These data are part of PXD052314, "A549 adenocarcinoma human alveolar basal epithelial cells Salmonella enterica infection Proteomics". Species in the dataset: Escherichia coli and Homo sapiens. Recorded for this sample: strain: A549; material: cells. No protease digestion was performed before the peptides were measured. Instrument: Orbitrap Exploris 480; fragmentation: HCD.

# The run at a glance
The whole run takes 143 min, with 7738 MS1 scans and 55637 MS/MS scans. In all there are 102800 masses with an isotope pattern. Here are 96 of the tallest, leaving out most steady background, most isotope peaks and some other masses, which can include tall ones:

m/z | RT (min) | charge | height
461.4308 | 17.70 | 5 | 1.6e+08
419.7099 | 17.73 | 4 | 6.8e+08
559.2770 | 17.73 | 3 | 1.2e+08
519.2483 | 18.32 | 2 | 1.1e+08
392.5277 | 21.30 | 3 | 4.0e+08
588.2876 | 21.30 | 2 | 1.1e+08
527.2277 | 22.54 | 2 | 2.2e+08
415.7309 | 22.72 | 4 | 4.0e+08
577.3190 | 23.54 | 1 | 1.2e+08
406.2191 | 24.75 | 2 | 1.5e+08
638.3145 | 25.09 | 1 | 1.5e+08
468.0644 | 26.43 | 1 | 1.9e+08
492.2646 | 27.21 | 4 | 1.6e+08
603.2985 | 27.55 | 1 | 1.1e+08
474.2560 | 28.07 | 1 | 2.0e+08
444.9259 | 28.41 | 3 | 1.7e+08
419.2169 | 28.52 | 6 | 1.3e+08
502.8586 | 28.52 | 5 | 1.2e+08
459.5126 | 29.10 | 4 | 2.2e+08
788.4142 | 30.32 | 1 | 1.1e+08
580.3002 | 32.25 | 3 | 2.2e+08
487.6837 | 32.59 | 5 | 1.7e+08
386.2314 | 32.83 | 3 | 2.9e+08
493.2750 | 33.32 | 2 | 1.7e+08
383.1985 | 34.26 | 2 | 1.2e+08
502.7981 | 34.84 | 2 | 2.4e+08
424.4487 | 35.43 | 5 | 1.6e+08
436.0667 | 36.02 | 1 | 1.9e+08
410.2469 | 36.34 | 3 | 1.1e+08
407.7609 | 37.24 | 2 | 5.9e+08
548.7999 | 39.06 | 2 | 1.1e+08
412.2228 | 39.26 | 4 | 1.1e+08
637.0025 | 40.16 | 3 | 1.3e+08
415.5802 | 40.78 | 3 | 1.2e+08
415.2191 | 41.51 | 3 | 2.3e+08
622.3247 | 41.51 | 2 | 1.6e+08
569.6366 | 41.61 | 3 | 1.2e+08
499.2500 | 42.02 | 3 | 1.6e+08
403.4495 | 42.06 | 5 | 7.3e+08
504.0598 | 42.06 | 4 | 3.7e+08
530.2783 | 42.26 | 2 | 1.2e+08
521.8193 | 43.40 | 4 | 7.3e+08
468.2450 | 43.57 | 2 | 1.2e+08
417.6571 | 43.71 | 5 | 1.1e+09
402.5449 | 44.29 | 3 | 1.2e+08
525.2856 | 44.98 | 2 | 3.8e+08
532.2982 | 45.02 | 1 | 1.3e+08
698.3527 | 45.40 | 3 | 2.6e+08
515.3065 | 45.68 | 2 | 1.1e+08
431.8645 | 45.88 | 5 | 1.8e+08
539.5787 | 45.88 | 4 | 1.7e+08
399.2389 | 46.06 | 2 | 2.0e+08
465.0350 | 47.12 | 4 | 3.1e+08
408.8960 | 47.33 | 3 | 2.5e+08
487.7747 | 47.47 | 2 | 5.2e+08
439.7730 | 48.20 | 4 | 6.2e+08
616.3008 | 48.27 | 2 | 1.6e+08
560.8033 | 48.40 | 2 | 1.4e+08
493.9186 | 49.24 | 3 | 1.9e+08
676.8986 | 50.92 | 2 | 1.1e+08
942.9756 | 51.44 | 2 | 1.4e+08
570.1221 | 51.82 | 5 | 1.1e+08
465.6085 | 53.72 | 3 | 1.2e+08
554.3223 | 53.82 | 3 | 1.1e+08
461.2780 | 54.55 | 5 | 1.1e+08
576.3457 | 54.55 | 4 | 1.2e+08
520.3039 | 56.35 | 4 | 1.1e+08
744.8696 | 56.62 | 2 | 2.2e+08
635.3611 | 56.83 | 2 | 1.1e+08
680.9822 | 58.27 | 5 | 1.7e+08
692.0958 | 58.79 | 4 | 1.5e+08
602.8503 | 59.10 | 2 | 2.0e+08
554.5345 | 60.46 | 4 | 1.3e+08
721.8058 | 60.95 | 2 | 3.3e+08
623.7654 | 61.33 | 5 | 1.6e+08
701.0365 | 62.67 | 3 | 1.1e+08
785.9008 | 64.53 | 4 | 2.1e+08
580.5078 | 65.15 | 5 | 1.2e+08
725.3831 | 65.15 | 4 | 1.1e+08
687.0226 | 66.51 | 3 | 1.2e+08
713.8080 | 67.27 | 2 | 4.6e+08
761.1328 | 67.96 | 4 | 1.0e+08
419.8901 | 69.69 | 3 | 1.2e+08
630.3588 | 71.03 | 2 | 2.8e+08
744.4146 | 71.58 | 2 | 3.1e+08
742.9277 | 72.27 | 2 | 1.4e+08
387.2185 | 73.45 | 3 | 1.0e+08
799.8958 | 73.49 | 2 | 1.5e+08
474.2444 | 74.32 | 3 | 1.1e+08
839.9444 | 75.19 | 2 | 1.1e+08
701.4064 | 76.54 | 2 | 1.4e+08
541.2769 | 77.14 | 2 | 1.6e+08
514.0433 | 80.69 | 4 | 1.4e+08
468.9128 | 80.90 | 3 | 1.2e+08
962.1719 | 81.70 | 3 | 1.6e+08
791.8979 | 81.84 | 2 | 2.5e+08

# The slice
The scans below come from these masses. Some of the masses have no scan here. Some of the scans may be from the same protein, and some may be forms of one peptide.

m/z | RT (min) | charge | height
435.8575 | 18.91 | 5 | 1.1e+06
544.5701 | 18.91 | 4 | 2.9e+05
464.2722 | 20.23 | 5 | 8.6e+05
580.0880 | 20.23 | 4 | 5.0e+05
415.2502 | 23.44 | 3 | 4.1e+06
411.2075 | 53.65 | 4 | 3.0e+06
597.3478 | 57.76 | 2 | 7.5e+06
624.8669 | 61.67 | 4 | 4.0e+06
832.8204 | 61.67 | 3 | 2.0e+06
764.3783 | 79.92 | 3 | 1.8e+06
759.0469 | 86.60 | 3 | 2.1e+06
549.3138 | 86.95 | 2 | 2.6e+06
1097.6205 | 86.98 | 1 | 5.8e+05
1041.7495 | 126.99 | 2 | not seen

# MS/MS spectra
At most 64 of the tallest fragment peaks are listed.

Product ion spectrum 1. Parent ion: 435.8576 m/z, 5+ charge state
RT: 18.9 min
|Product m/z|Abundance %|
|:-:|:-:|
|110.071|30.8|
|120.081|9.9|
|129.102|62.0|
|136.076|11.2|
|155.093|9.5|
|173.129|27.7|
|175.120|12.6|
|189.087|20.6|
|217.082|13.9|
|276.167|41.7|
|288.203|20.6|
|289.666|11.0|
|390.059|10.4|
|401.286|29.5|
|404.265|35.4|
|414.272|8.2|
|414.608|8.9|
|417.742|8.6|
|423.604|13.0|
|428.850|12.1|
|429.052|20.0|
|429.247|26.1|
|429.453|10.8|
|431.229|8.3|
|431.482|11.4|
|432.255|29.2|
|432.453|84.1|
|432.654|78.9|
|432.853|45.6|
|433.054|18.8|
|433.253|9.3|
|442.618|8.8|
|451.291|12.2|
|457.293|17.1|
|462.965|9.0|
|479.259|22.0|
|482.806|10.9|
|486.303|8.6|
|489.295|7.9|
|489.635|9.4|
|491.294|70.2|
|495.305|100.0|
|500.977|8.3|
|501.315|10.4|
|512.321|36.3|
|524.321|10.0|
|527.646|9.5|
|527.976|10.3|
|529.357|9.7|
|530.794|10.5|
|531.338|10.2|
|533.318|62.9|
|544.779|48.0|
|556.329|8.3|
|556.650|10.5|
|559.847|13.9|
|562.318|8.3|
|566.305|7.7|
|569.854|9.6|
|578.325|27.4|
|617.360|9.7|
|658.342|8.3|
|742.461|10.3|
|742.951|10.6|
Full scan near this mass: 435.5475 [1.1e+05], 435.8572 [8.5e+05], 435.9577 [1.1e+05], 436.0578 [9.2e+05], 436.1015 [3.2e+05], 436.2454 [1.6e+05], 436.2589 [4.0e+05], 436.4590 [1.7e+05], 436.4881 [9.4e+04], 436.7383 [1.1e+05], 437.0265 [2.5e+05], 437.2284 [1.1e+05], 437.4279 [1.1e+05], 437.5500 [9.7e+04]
Best hit: LRARGKRLGFITNNSSKTR
How sure: 0.90
Protein: Glycerol-3-phosphate phosphatase (PGP, A6NDG6)
What each peak is: [(120.081, "immonium F"), (175.120, "y1"), (276.167, "y2"), (289.666, "y5++"), (404.265, "y3"), (423.604, "b11+++"), (432.255, "parent-H2O^5"), (432.453, "parent-NH3^5"), (432.654, "parent-NH3^5 13C"), (432.853, "parent-NH3^5 13C2"), (433.054, "parent-NH3^5 13C3"), (457.293, "b12+++"), (491.294, "y4"), (495.305, "b13+++"), (533.318, "b14+++"), (569.854, "b10-NH3++"), (578.325, "y5"), (742.461, "b13++")]

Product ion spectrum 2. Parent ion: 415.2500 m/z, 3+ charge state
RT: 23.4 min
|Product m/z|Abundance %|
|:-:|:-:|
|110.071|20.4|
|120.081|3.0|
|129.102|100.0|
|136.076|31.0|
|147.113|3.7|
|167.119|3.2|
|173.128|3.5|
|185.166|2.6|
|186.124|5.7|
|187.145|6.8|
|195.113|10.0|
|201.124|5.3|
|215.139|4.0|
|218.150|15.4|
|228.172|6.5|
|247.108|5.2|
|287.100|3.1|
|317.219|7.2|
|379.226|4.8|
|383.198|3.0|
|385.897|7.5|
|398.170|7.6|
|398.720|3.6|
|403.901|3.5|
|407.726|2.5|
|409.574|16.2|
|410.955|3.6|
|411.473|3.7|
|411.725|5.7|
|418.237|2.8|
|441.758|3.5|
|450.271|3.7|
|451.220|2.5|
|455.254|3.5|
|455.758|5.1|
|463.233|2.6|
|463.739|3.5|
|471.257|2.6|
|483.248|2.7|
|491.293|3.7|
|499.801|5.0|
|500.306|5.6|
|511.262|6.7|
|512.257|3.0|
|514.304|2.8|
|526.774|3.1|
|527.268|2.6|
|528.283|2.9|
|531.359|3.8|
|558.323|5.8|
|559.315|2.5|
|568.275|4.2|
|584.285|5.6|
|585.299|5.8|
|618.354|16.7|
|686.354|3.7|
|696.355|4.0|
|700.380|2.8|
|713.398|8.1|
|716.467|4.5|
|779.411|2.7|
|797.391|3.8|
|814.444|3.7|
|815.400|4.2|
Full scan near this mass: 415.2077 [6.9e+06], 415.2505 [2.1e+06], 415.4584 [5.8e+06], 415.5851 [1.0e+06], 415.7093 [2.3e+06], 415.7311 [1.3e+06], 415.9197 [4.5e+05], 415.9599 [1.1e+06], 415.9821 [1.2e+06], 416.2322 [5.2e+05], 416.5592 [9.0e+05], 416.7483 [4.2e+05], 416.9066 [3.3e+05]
Best hit: KGDNLGKTIVKA
How sure: 0.99
Protein: Prostaglandin reductase 1 (PTGR1, Q14914)
What each peak is: [(186.124, "b2"), (201.124, "y2-NH3"), (218.150, "y2"), (287.100, "GDN internal"), (317.219, "y3"), (398.170, "b4-NH3"), (398.720, "b8-H2O++"), (407.726, "b8++"), (409.574, "parent-NH3+++"), (455.758, "b9-NH3++"), (528.283, "b5"), (531.359, "y5"), (558.323, "y11++"), (568.275, "b6-NH3"), (585.299, "b6"), (713.398, "b7"), (716.467, "y7"), (814.444, "b8")]

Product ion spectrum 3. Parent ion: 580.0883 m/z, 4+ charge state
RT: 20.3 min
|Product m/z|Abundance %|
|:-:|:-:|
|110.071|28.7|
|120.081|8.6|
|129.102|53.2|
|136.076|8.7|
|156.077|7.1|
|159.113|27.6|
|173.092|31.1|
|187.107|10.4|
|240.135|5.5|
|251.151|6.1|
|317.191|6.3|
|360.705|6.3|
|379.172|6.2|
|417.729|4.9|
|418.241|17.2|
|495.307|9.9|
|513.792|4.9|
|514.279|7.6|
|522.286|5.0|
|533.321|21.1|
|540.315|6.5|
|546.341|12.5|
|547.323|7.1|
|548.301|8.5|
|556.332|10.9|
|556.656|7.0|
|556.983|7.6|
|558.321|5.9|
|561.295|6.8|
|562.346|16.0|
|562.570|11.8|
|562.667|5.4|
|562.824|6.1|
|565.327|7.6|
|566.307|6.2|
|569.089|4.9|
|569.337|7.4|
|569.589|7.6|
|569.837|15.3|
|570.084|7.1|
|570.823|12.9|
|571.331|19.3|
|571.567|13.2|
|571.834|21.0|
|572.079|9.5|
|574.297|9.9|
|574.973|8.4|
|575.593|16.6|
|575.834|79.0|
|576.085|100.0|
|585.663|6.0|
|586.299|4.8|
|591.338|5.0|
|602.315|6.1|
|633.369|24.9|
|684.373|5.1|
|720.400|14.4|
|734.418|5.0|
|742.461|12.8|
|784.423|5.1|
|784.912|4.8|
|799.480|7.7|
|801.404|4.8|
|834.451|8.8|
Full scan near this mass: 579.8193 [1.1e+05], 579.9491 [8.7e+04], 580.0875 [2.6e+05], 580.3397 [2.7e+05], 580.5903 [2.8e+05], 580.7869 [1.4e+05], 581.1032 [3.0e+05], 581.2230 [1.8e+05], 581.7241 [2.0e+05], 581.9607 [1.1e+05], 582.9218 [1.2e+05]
Compared with scan 1, the neutral mass is about 142.07 Da heavier. Recurring here: scan 1's b13++, b13+++ and b14+++. Shifted by that mass: that scan's y1 to 317.191 (y3 here), y2 to 418.241 (y4 here), y3 to 546.341 (y5 here), y4 to 633.369 (y6 here), y5 to 720.400 (y7 here).
Best hit: LRARGKRLGFITNNSSKTRAA
How sure: 0.90
Protein: Glycerol-3-phosphate phosphatase (PGP, A6NDG6)
What each peak is: [(120.081, "immonium F"), (317.191, "y3"), (360.705, "y7++"), (417.729, "y8++"), (418.241, "y4"), (495.307, "b13+++"), (533.321, "b14+++"), (546.341, "y5"), (575.593, "parent-H2O++++"), (575.834, "parent-NH3++++"), (576.085, "parent-NH3++++ 13C"), (591.338, "b16+++"), (633.369, "y6"), (720.400, "y7"), (742.461, "b13++"), (799.480, "b14++"), (834.451, "y8")]

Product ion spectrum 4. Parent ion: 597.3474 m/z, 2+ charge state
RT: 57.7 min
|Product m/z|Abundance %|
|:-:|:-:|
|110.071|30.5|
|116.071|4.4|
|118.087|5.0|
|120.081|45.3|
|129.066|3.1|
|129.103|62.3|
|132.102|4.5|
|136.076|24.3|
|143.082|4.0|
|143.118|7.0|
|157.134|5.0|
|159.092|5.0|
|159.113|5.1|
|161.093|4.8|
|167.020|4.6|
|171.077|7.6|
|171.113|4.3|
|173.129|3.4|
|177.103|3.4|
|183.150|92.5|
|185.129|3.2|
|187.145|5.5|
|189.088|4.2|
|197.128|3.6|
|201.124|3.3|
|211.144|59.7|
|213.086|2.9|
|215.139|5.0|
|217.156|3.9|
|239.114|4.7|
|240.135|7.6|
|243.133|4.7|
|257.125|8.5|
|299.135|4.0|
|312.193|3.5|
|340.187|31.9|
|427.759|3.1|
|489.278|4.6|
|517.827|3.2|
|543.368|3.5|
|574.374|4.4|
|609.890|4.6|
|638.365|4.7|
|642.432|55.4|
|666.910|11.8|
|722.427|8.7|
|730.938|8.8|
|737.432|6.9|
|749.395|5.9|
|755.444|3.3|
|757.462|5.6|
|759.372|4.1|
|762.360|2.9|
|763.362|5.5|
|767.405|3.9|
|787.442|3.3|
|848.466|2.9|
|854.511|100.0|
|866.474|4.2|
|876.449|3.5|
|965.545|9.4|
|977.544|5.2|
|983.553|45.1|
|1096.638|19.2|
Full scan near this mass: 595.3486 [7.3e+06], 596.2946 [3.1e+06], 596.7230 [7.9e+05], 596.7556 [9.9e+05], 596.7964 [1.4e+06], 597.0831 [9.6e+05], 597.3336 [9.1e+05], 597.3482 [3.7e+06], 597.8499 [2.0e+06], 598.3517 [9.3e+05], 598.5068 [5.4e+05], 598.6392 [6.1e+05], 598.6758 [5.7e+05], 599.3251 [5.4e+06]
Best hit: PLEPDVRAVVV
How sure: 0.99
Protein: Glycerol-3-phosphate phosphatase (PGP, A6NDG6)
What each peak is: [(118.087, "y1"), (143.118, "AV-CO internal"), (171.113, "AV internal"), (183.150, "a2"), (211.144, "b2"), (213.086, "PD internal"), (215.139, "LE-CO internal"), (217.156, "y2"), (243.133, "LE internal"), (312.193, "a3"), (340.187, "b3"), (427.759, "y8++"), (489.278, "b9++"), (543.368, "y5"), (638.365, "PDVRAV internal"), (642.432, "y6"), (757.462, "y7"), (854.511, "y8"), (965.545, "y9-H2O"), (977.544, "b9"), (983.553, "y9"), (1096.638, "y10")]

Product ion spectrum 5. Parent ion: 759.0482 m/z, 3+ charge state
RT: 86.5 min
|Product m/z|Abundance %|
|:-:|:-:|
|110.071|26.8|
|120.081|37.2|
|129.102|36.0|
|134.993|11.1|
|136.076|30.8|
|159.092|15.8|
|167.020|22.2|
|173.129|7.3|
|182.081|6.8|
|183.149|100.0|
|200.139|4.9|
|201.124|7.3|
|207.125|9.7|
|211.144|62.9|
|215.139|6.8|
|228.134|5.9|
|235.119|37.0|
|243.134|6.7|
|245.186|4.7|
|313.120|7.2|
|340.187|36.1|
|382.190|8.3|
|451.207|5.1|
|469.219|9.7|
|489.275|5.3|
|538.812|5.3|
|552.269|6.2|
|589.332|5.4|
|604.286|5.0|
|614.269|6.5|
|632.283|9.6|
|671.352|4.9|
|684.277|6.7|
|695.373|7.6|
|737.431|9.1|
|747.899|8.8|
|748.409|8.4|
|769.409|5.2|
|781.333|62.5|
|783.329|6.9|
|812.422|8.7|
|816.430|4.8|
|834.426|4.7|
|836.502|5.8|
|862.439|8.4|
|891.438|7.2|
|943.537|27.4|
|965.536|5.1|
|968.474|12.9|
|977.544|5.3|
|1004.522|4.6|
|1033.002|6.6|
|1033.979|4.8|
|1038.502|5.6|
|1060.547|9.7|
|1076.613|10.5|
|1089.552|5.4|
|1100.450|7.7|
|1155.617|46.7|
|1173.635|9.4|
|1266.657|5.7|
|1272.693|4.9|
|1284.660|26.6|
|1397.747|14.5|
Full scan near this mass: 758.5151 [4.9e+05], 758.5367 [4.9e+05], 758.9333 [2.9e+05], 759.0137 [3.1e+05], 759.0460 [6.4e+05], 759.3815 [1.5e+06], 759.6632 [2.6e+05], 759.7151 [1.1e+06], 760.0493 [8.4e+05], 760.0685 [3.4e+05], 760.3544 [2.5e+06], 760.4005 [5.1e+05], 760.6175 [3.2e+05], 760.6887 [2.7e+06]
Relative to scan 4, this peptide measures about 1081.44 Da heavier. The peaks in common include that scan's b2, b3, b9 and b9++. Shifted by that mass, divided by the ion's charge: that scan's y8++ to 968.474 (y17++ here).
Best hit: PLEPDVRAVVVGFDPHFSYM
How sure: 0.99
Protein: Glycerol-3-phosphate phosphatase (PGP, A6NDG6)
What each peak is: [(110.071, "immonium H"), (120.081, "immonium F"), (136.076, "immonium Y"), (183.149, "a2"), (207.125, "PH-CO internal"), (211.144, "b2"), (215.139, "LE-CO internal"), (235.119, "PH internal"), (243.134, "LE internal"), (313.120, "y2"), (340.187, "b3"), (382.190, "PHF internal"), (469.219, "PHFS internal"), (489.275, "b9++"), (538.812, "b10++"), (552.269, "b5"), (632.283, "PHFSY internal"), (684.277, "y5"), (747.899, "b14++"), (781.333, "y6"), (862.439, "y15++"), (968.474, "y17++"), (977.544, "b9"), (1033.002, "y18++"), (1076.613, "b10"), (1089.552, "y19++"), (1100.450, "y9")]

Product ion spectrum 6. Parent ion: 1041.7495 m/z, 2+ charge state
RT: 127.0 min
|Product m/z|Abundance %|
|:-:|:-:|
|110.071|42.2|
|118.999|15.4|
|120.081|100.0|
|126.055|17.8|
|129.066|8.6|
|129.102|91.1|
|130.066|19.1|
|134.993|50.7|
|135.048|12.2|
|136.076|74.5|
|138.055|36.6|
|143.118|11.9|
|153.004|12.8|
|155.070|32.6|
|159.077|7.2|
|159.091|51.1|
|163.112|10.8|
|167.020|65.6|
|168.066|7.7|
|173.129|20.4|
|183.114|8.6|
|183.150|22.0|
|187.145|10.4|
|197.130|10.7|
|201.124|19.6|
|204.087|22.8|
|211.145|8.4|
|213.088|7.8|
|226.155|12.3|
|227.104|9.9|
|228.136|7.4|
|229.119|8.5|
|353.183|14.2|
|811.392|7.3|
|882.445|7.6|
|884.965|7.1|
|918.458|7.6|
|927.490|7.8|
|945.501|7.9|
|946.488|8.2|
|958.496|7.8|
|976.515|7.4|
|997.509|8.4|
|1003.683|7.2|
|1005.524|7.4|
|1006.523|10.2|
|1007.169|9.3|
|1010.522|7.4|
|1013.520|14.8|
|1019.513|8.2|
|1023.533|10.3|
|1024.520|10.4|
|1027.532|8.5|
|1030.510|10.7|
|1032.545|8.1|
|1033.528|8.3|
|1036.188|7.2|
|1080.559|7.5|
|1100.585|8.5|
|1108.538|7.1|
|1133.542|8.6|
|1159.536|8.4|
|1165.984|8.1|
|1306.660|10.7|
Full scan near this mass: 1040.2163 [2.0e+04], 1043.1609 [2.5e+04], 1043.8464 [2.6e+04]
Best hit: unknown

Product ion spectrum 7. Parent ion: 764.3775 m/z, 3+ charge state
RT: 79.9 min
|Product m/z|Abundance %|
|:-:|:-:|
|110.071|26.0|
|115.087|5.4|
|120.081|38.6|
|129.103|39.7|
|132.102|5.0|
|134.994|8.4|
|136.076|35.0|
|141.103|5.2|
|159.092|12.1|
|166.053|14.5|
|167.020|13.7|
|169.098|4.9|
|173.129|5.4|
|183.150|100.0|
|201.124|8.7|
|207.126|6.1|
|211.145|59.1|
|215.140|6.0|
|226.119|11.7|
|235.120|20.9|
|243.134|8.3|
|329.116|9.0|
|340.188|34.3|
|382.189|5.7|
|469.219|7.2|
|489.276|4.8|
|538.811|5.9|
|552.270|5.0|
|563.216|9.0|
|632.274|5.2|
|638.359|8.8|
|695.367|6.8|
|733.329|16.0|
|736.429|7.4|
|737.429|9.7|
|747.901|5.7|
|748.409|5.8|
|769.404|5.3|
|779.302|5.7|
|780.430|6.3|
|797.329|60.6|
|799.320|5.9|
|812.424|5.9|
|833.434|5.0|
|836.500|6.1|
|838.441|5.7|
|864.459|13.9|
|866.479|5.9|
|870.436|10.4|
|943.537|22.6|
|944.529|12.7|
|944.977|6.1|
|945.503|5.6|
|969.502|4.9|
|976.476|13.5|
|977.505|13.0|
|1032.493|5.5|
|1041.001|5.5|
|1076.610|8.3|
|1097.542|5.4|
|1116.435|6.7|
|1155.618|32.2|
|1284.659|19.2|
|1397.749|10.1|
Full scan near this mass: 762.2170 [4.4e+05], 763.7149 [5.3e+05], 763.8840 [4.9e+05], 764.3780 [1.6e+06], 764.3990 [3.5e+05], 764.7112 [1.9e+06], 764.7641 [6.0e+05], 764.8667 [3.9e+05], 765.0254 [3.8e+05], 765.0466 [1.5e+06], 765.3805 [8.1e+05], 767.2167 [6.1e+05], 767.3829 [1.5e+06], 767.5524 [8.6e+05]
Against scan 5, this peptide measures about 15.99 Da heavier. The peaks in common include that scan's b2, b3, b5, b9++, b10, b10++ and b14++. Shifted by that mass, divided by the ion's charge: that scan's y2 to 329.116, y6 to 797.329, y9 to 1116.435, y15++ to 870.436, y17++ to 976.476.
Best hit: PLEPDVRAVVVGFDPHFSYM[Oxidation]
How sure: 0.99
Protein: Glycerol-3-phosphate phosphatase (PGP, A6NDG6)
What each peak is: [(110.071, "immonium H"), (120.081, "immonium F"), (136.076, "immonium Y"), (166.053, "y1"), (183.150, "a2"), (207.126, "PH-CO internal"), (211.145, "b2"), (215.140, "LE-CO internal"), (235.120, "PH internal"), (243.134, "LE internal"), (329.116, "y2"), (340.188, "b3"), (382.189, "PHF internal"), (469.219, "PHFS internal"), (489.276, "b9++"), (538.811, "b10++"), (552.270, "b5"), (563.216, "y4"), (733.329, "y6-CH4SO"), (747.901, "b14++"), (748.409, "b14++ 13C"), (797.329, "y6"), (838.441, "y15-CH4SO++"), (870.436, "y15++"), (976.476, "y17++"), (1032.493, "y18-NH3++"), (1041.001, "y18++"), (1076.610, "b10"), (1097.542, "y19++"), (1116.435, "y9")]

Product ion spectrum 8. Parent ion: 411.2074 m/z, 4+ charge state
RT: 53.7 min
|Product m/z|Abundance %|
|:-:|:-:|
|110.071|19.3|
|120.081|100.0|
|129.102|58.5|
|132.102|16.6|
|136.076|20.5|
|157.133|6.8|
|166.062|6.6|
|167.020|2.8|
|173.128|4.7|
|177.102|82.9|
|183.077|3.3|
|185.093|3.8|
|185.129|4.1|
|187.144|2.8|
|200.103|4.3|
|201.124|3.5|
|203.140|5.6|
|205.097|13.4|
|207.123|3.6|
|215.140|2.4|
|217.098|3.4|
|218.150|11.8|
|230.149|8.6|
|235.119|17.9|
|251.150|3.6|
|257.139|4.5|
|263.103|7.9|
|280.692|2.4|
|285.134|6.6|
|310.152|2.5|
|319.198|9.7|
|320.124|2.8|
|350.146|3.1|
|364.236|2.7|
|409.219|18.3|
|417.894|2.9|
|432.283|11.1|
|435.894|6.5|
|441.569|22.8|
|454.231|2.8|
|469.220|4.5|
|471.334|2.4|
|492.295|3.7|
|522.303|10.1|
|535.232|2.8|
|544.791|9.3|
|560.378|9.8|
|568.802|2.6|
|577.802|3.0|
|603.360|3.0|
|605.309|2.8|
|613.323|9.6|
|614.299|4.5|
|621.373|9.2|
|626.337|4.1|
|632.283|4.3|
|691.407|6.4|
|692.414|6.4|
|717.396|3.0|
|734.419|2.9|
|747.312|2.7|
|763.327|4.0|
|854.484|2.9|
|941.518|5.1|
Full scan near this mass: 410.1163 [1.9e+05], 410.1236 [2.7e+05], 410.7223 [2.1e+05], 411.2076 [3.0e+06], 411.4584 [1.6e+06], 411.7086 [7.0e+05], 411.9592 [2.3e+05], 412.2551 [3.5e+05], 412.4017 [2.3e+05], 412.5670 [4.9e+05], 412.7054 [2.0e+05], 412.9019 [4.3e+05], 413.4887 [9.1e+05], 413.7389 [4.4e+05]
Best hit: GFDPHFSYMKLTKA
How sure: 0.99
Protein: Glycerol-3-phosphate phosphatase (PGP, A6NDG6)
What each peak is: [(110.071, "immonium H"), (120.081, "immonium F"), (136.076, "immonium Y"), (177.102, "a2"), (187.144, "LT-CO internal"), (201.124, "y2-NH3"), (205.097, "b2"), (207.123, "PH-CO internal"), (215.140, "LT internal"), (218.150, "y2"), (230.149, "TK internal"), (235.119, "PH internal"), (257.139, "HF-CO internal"), (263.103, "FD internal"), (280.692, "y5++"), (285.134, "HF internal"), (319.198, "y3"), (320.124, "b3"), (350.146, "DPH internal"), (409.219, "y10+++"), (432.283, "y4"), (441.569, "y11+++"), (469.220, "PHFS internal"), (535.232, "HFSY internal"), (544.791, "y9++"), (560.378, "y5"), (613.323, "y10++"), (632.283, "PHFSY internal"), (763.327, "PHFSYM internal"), (854.484, "y7"), (941.518, "y8")]

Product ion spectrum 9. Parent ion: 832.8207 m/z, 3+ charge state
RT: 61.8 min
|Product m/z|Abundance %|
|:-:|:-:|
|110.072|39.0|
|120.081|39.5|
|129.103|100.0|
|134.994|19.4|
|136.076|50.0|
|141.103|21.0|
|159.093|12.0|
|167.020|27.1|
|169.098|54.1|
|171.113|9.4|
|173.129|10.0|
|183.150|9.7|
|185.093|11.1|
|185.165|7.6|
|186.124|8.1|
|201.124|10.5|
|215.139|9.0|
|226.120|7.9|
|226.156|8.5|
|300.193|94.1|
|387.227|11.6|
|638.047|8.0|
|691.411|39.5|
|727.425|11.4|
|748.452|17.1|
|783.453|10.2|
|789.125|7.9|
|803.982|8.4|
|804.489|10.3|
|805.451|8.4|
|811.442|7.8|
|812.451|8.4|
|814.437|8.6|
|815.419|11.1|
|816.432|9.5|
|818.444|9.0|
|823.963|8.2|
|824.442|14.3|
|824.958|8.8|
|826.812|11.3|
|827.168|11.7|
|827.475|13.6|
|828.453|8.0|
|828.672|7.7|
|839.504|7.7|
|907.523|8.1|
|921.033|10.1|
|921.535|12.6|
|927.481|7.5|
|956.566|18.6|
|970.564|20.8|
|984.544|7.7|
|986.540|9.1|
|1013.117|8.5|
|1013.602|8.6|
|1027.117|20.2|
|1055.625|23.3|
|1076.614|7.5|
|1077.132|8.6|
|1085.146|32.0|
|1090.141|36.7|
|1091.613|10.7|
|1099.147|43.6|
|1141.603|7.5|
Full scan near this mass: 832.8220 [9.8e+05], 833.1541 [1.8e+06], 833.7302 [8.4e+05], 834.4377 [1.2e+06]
Best hit: ALYLRQRLAGAPAPKAYVLGSPAL
How sure: 0.90
Protein: Glycerol-3-phosphate phosphatase (PGP, A6NDG6)
What each peak is: [(136.076, "immonium Y"), (226.120, "GAP internal"), (300.193, "y3"), (387.227, "y4"), (691.411, "b13++"), (727.425, "b6-H2O"), (803.982, "b15++"), (804.489, "b15++ 13C"), (826.812, "parent-H2O+++"), (839.504, "b16++"), (921.033, "b17++"), (921.535, "b17++ 13C"), (970.564, "b18++"), (1027.117, "b19++"), (1055.625, "b20++"), (1090.141, "b21-H2O++"), (1099.147, "b21++")]

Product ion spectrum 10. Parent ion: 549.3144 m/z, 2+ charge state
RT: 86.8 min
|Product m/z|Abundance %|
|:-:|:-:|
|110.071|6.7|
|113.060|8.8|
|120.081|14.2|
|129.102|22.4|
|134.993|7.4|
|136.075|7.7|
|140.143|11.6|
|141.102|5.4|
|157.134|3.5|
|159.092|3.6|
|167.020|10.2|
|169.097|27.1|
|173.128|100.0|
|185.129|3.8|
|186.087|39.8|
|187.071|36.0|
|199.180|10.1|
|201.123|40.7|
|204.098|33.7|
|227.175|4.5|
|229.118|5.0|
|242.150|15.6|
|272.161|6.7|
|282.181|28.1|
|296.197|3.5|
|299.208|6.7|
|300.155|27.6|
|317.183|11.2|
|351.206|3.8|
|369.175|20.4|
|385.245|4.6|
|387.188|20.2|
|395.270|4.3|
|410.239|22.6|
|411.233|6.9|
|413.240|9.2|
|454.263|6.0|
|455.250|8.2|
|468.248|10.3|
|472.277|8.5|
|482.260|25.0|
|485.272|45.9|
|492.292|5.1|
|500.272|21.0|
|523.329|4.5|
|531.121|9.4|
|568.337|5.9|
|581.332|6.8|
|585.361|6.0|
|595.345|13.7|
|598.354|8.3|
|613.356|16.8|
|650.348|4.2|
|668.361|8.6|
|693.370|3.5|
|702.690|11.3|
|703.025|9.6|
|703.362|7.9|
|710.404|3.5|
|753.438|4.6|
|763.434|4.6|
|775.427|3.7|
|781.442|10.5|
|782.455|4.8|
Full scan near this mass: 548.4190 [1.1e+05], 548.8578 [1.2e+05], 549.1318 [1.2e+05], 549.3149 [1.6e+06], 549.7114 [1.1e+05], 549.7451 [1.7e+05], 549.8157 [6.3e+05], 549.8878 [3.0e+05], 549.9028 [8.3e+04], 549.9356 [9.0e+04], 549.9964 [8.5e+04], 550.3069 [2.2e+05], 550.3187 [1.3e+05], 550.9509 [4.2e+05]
Best hit: SIADLLPALQG
How sure: 0.99
Protein: Glycerol-3-phosphate phosphatase (PGP, A6NDG6)
What each peak is: [(141.102, "PA-CO internal"), (157.134, "IA-CO internal"), (169.097, "PA internal"), (173.128, "a2"), (185.129, "IA internal"), (186.087, "y2-H2O"), (187.071, "y2-NH3"), (199.180, "LL-CO internal"), (201.123, "b2"), (204.098, "y2"), (227.175, "LL internal"), (229.118, "DL internal"), (242.150, "LQ internal"), (272.161, "b3"), (282.181, "LPA internal"), (300.155, "y3-NH3"), (317.183, "y3"), (369.175, "b4-H2O"), (387.188, "b4"), (410.239, "PALQ internal"), (413.240, "IADL internal"), (468.248, "y5-NH3"), (472.277, "a5"), (482.260, "b5-H2O"), (485.272, "y5"), (500.272, "b5"), (581.332, "y6-NH3"), (585.361, "a6"), (595.345, "b6-H2O"), (598.354, "y6"), (613.356, "b6"), (710.404, "b7"), (763.434, "b8-H2O"), (781.442, "b8")]

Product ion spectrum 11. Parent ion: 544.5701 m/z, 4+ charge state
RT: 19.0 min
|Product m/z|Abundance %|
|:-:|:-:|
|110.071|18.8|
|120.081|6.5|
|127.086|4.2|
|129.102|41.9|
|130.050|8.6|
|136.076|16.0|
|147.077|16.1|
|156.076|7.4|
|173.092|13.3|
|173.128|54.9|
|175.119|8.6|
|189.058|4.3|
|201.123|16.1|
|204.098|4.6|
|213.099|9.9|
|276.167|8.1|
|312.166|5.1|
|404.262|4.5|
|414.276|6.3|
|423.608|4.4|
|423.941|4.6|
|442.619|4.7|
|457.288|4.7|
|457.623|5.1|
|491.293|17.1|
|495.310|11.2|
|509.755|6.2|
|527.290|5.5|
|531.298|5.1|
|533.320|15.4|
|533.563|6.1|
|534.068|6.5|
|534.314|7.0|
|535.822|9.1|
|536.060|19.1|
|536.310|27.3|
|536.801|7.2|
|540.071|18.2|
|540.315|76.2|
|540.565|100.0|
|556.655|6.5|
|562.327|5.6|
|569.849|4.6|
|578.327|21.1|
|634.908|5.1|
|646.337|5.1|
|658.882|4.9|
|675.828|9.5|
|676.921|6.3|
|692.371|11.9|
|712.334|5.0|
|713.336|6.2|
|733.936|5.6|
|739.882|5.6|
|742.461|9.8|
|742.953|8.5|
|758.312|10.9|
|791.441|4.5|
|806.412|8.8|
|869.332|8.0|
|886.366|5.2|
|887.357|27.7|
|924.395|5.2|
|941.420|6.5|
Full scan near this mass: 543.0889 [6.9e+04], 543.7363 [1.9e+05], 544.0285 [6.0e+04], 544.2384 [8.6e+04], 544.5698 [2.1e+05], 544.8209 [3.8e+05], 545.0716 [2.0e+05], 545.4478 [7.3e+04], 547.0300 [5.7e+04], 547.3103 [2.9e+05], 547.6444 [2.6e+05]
Same neutral mass as scan 1, in a different charge state and at about the same time. The peaks in common include that scan's b13++, b13+++, b14+++, y1, y2, y3, y4 and y5.
Best hit: LRARGKRLGFITNNSSKTR
How sure: 0.90
Protein: Glycerol-3-phosphate phosphatase (PGP, A6NDG6)
What each peak is: [(120.081, "immonium F"), (127.086, "b2-NH3++"), (175.119, "y1"), (276.167, "y2"), (404.262, "y3"), (423.608, "b11+++"), (423.941, "b11+++ 13C"), (457.288, "b12+++"), (457.623, "b12+++ 13C"), (491.293, "y4"), (495.310, "b13+++"), (533.320, "b14+++"), (540.071, "parent-H2O++++"), (540.315, "parent-NH3++++"), (540.565, "parent-NH3++++ 13C"), (562.327, "b15+++"), (569.849, "b10-NH3++"), (578.327, "y5"), (634.908, "b11++"), (676.921, "b12-NH3++"), (692.371, "y6"), (733.936, "b13-NH3++"), (742.461, "b13++"), (806.412, "y7")]

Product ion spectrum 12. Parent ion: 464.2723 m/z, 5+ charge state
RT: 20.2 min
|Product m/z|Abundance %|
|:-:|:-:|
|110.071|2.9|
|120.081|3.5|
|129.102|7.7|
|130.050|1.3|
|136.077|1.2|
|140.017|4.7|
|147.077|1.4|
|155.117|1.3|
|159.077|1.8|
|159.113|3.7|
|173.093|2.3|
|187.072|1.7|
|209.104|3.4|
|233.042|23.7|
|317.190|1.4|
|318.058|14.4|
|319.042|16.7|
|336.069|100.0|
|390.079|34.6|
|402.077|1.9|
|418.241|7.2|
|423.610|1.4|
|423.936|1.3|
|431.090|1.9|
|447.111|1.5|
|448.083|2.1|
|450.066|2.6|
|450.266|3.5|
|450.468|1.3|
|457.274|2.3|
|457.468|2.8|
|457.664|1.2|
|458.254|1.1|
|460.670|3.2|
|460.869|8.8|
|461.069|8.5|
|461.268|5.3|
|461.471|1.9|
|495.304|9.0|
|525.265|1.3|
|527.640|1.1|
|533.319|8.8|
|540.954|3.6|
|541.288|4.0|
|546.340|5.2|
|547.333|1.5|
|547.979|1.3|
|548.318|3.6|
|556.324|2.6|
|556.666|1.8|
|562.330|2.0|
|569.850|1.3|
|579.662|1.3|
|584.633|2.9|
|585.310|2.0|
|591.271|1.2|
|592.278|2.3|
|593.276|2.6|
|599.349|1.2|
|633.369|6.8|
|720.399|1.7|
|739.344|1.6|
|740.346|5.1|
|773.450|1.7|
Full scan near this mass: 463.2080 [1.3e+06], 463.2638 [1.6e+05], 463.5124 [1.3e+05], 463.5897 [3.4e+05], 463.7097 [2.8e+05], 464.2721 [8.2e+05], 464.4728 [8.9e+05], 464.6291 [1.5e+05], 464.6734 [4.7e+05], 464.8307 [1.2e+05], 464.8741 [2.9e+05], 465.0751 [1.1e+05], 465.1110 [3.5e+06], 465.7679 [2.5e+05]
The same neutral mass as scan 3, at another charge and at about the same time. The peaks in common include that scan's b13+++, b14+++, y3, y4, y5, y6 and y7.
Best hit: LRARGKRLGFITNNSSKTRAA
How sure: 0.90
Protein: Glycerol-3-phosphate phosphatase (PGP, A6NDG6)
What each peak is: [(120.081, "immonium F"), (317.190, "y3"), (418.241, "y4"), (423.610, "b11+++"), (460.670, "parent-H2O^5"), (460.869, "parent-NH3^5"), (461.069, "parent-NH3^5 13C"), (461.268, "parent-NH3^5 13C2"), (461.471, "parent-NH3^5 13C3"), (495.304, "b13+++"), (533.319, "b14+++"), (546.340, "y5"), (562.330, "b15+++"), (569.850, "b10-NH3++"), (633.369, "y6"), (720.399, "y7")]

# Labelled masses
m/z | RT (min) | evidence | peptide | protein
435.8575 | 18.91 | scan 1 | LRARGKRLGFITNNSSKTR | PGP
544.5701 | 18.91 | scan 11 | LRARGKRLGFITNNSSKTR | PGP
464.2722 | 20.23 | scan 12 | LRARGKRLGFITNNSSKTRAA | PGP
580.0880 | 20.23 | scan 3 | LRARGKRLGFITNNSSKTRAA | PGP
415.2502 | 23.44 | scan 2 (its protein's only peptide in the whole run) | KGDNLGKTIVKA | PTGR1 (rests on one peptide)
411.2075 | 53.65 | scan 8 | GFDPHFSYMKLTKA | PGP
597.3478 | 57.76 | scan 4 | PLEPDVRAVVV | PGP
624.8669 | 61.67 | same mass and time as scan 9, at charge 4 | ALYLRQRLAGAPAPKAYVLGSPAL | PGP
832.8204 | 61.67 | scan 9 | ALYLRQRLAGAPAPKAYVLGSPAL | PGP
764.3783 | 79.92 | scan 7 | PLEPDVRAVVVGFDPHFSYM[Oxidation] | PGP
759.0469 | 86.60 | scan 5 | PLEPDVRAVVVGFDPHFSYM | PGP
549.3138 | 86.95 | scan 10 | SIADLLPALQG | PGP
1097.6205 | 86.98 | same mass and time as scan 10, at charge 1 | SIADLLPALQG | PGP
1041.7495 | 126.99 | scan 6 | unlabelled | -

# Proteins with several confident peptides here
- Scans 1, 3, 4, 5, 7, 8, 9, 10, 11 and 12: 7 peptides of Glycerol-3-phosphate phosphatase (PGP, A6NDG6). These scans cover residues 56-76, 106-129, 160-184 and 311-321 of its 321 residues.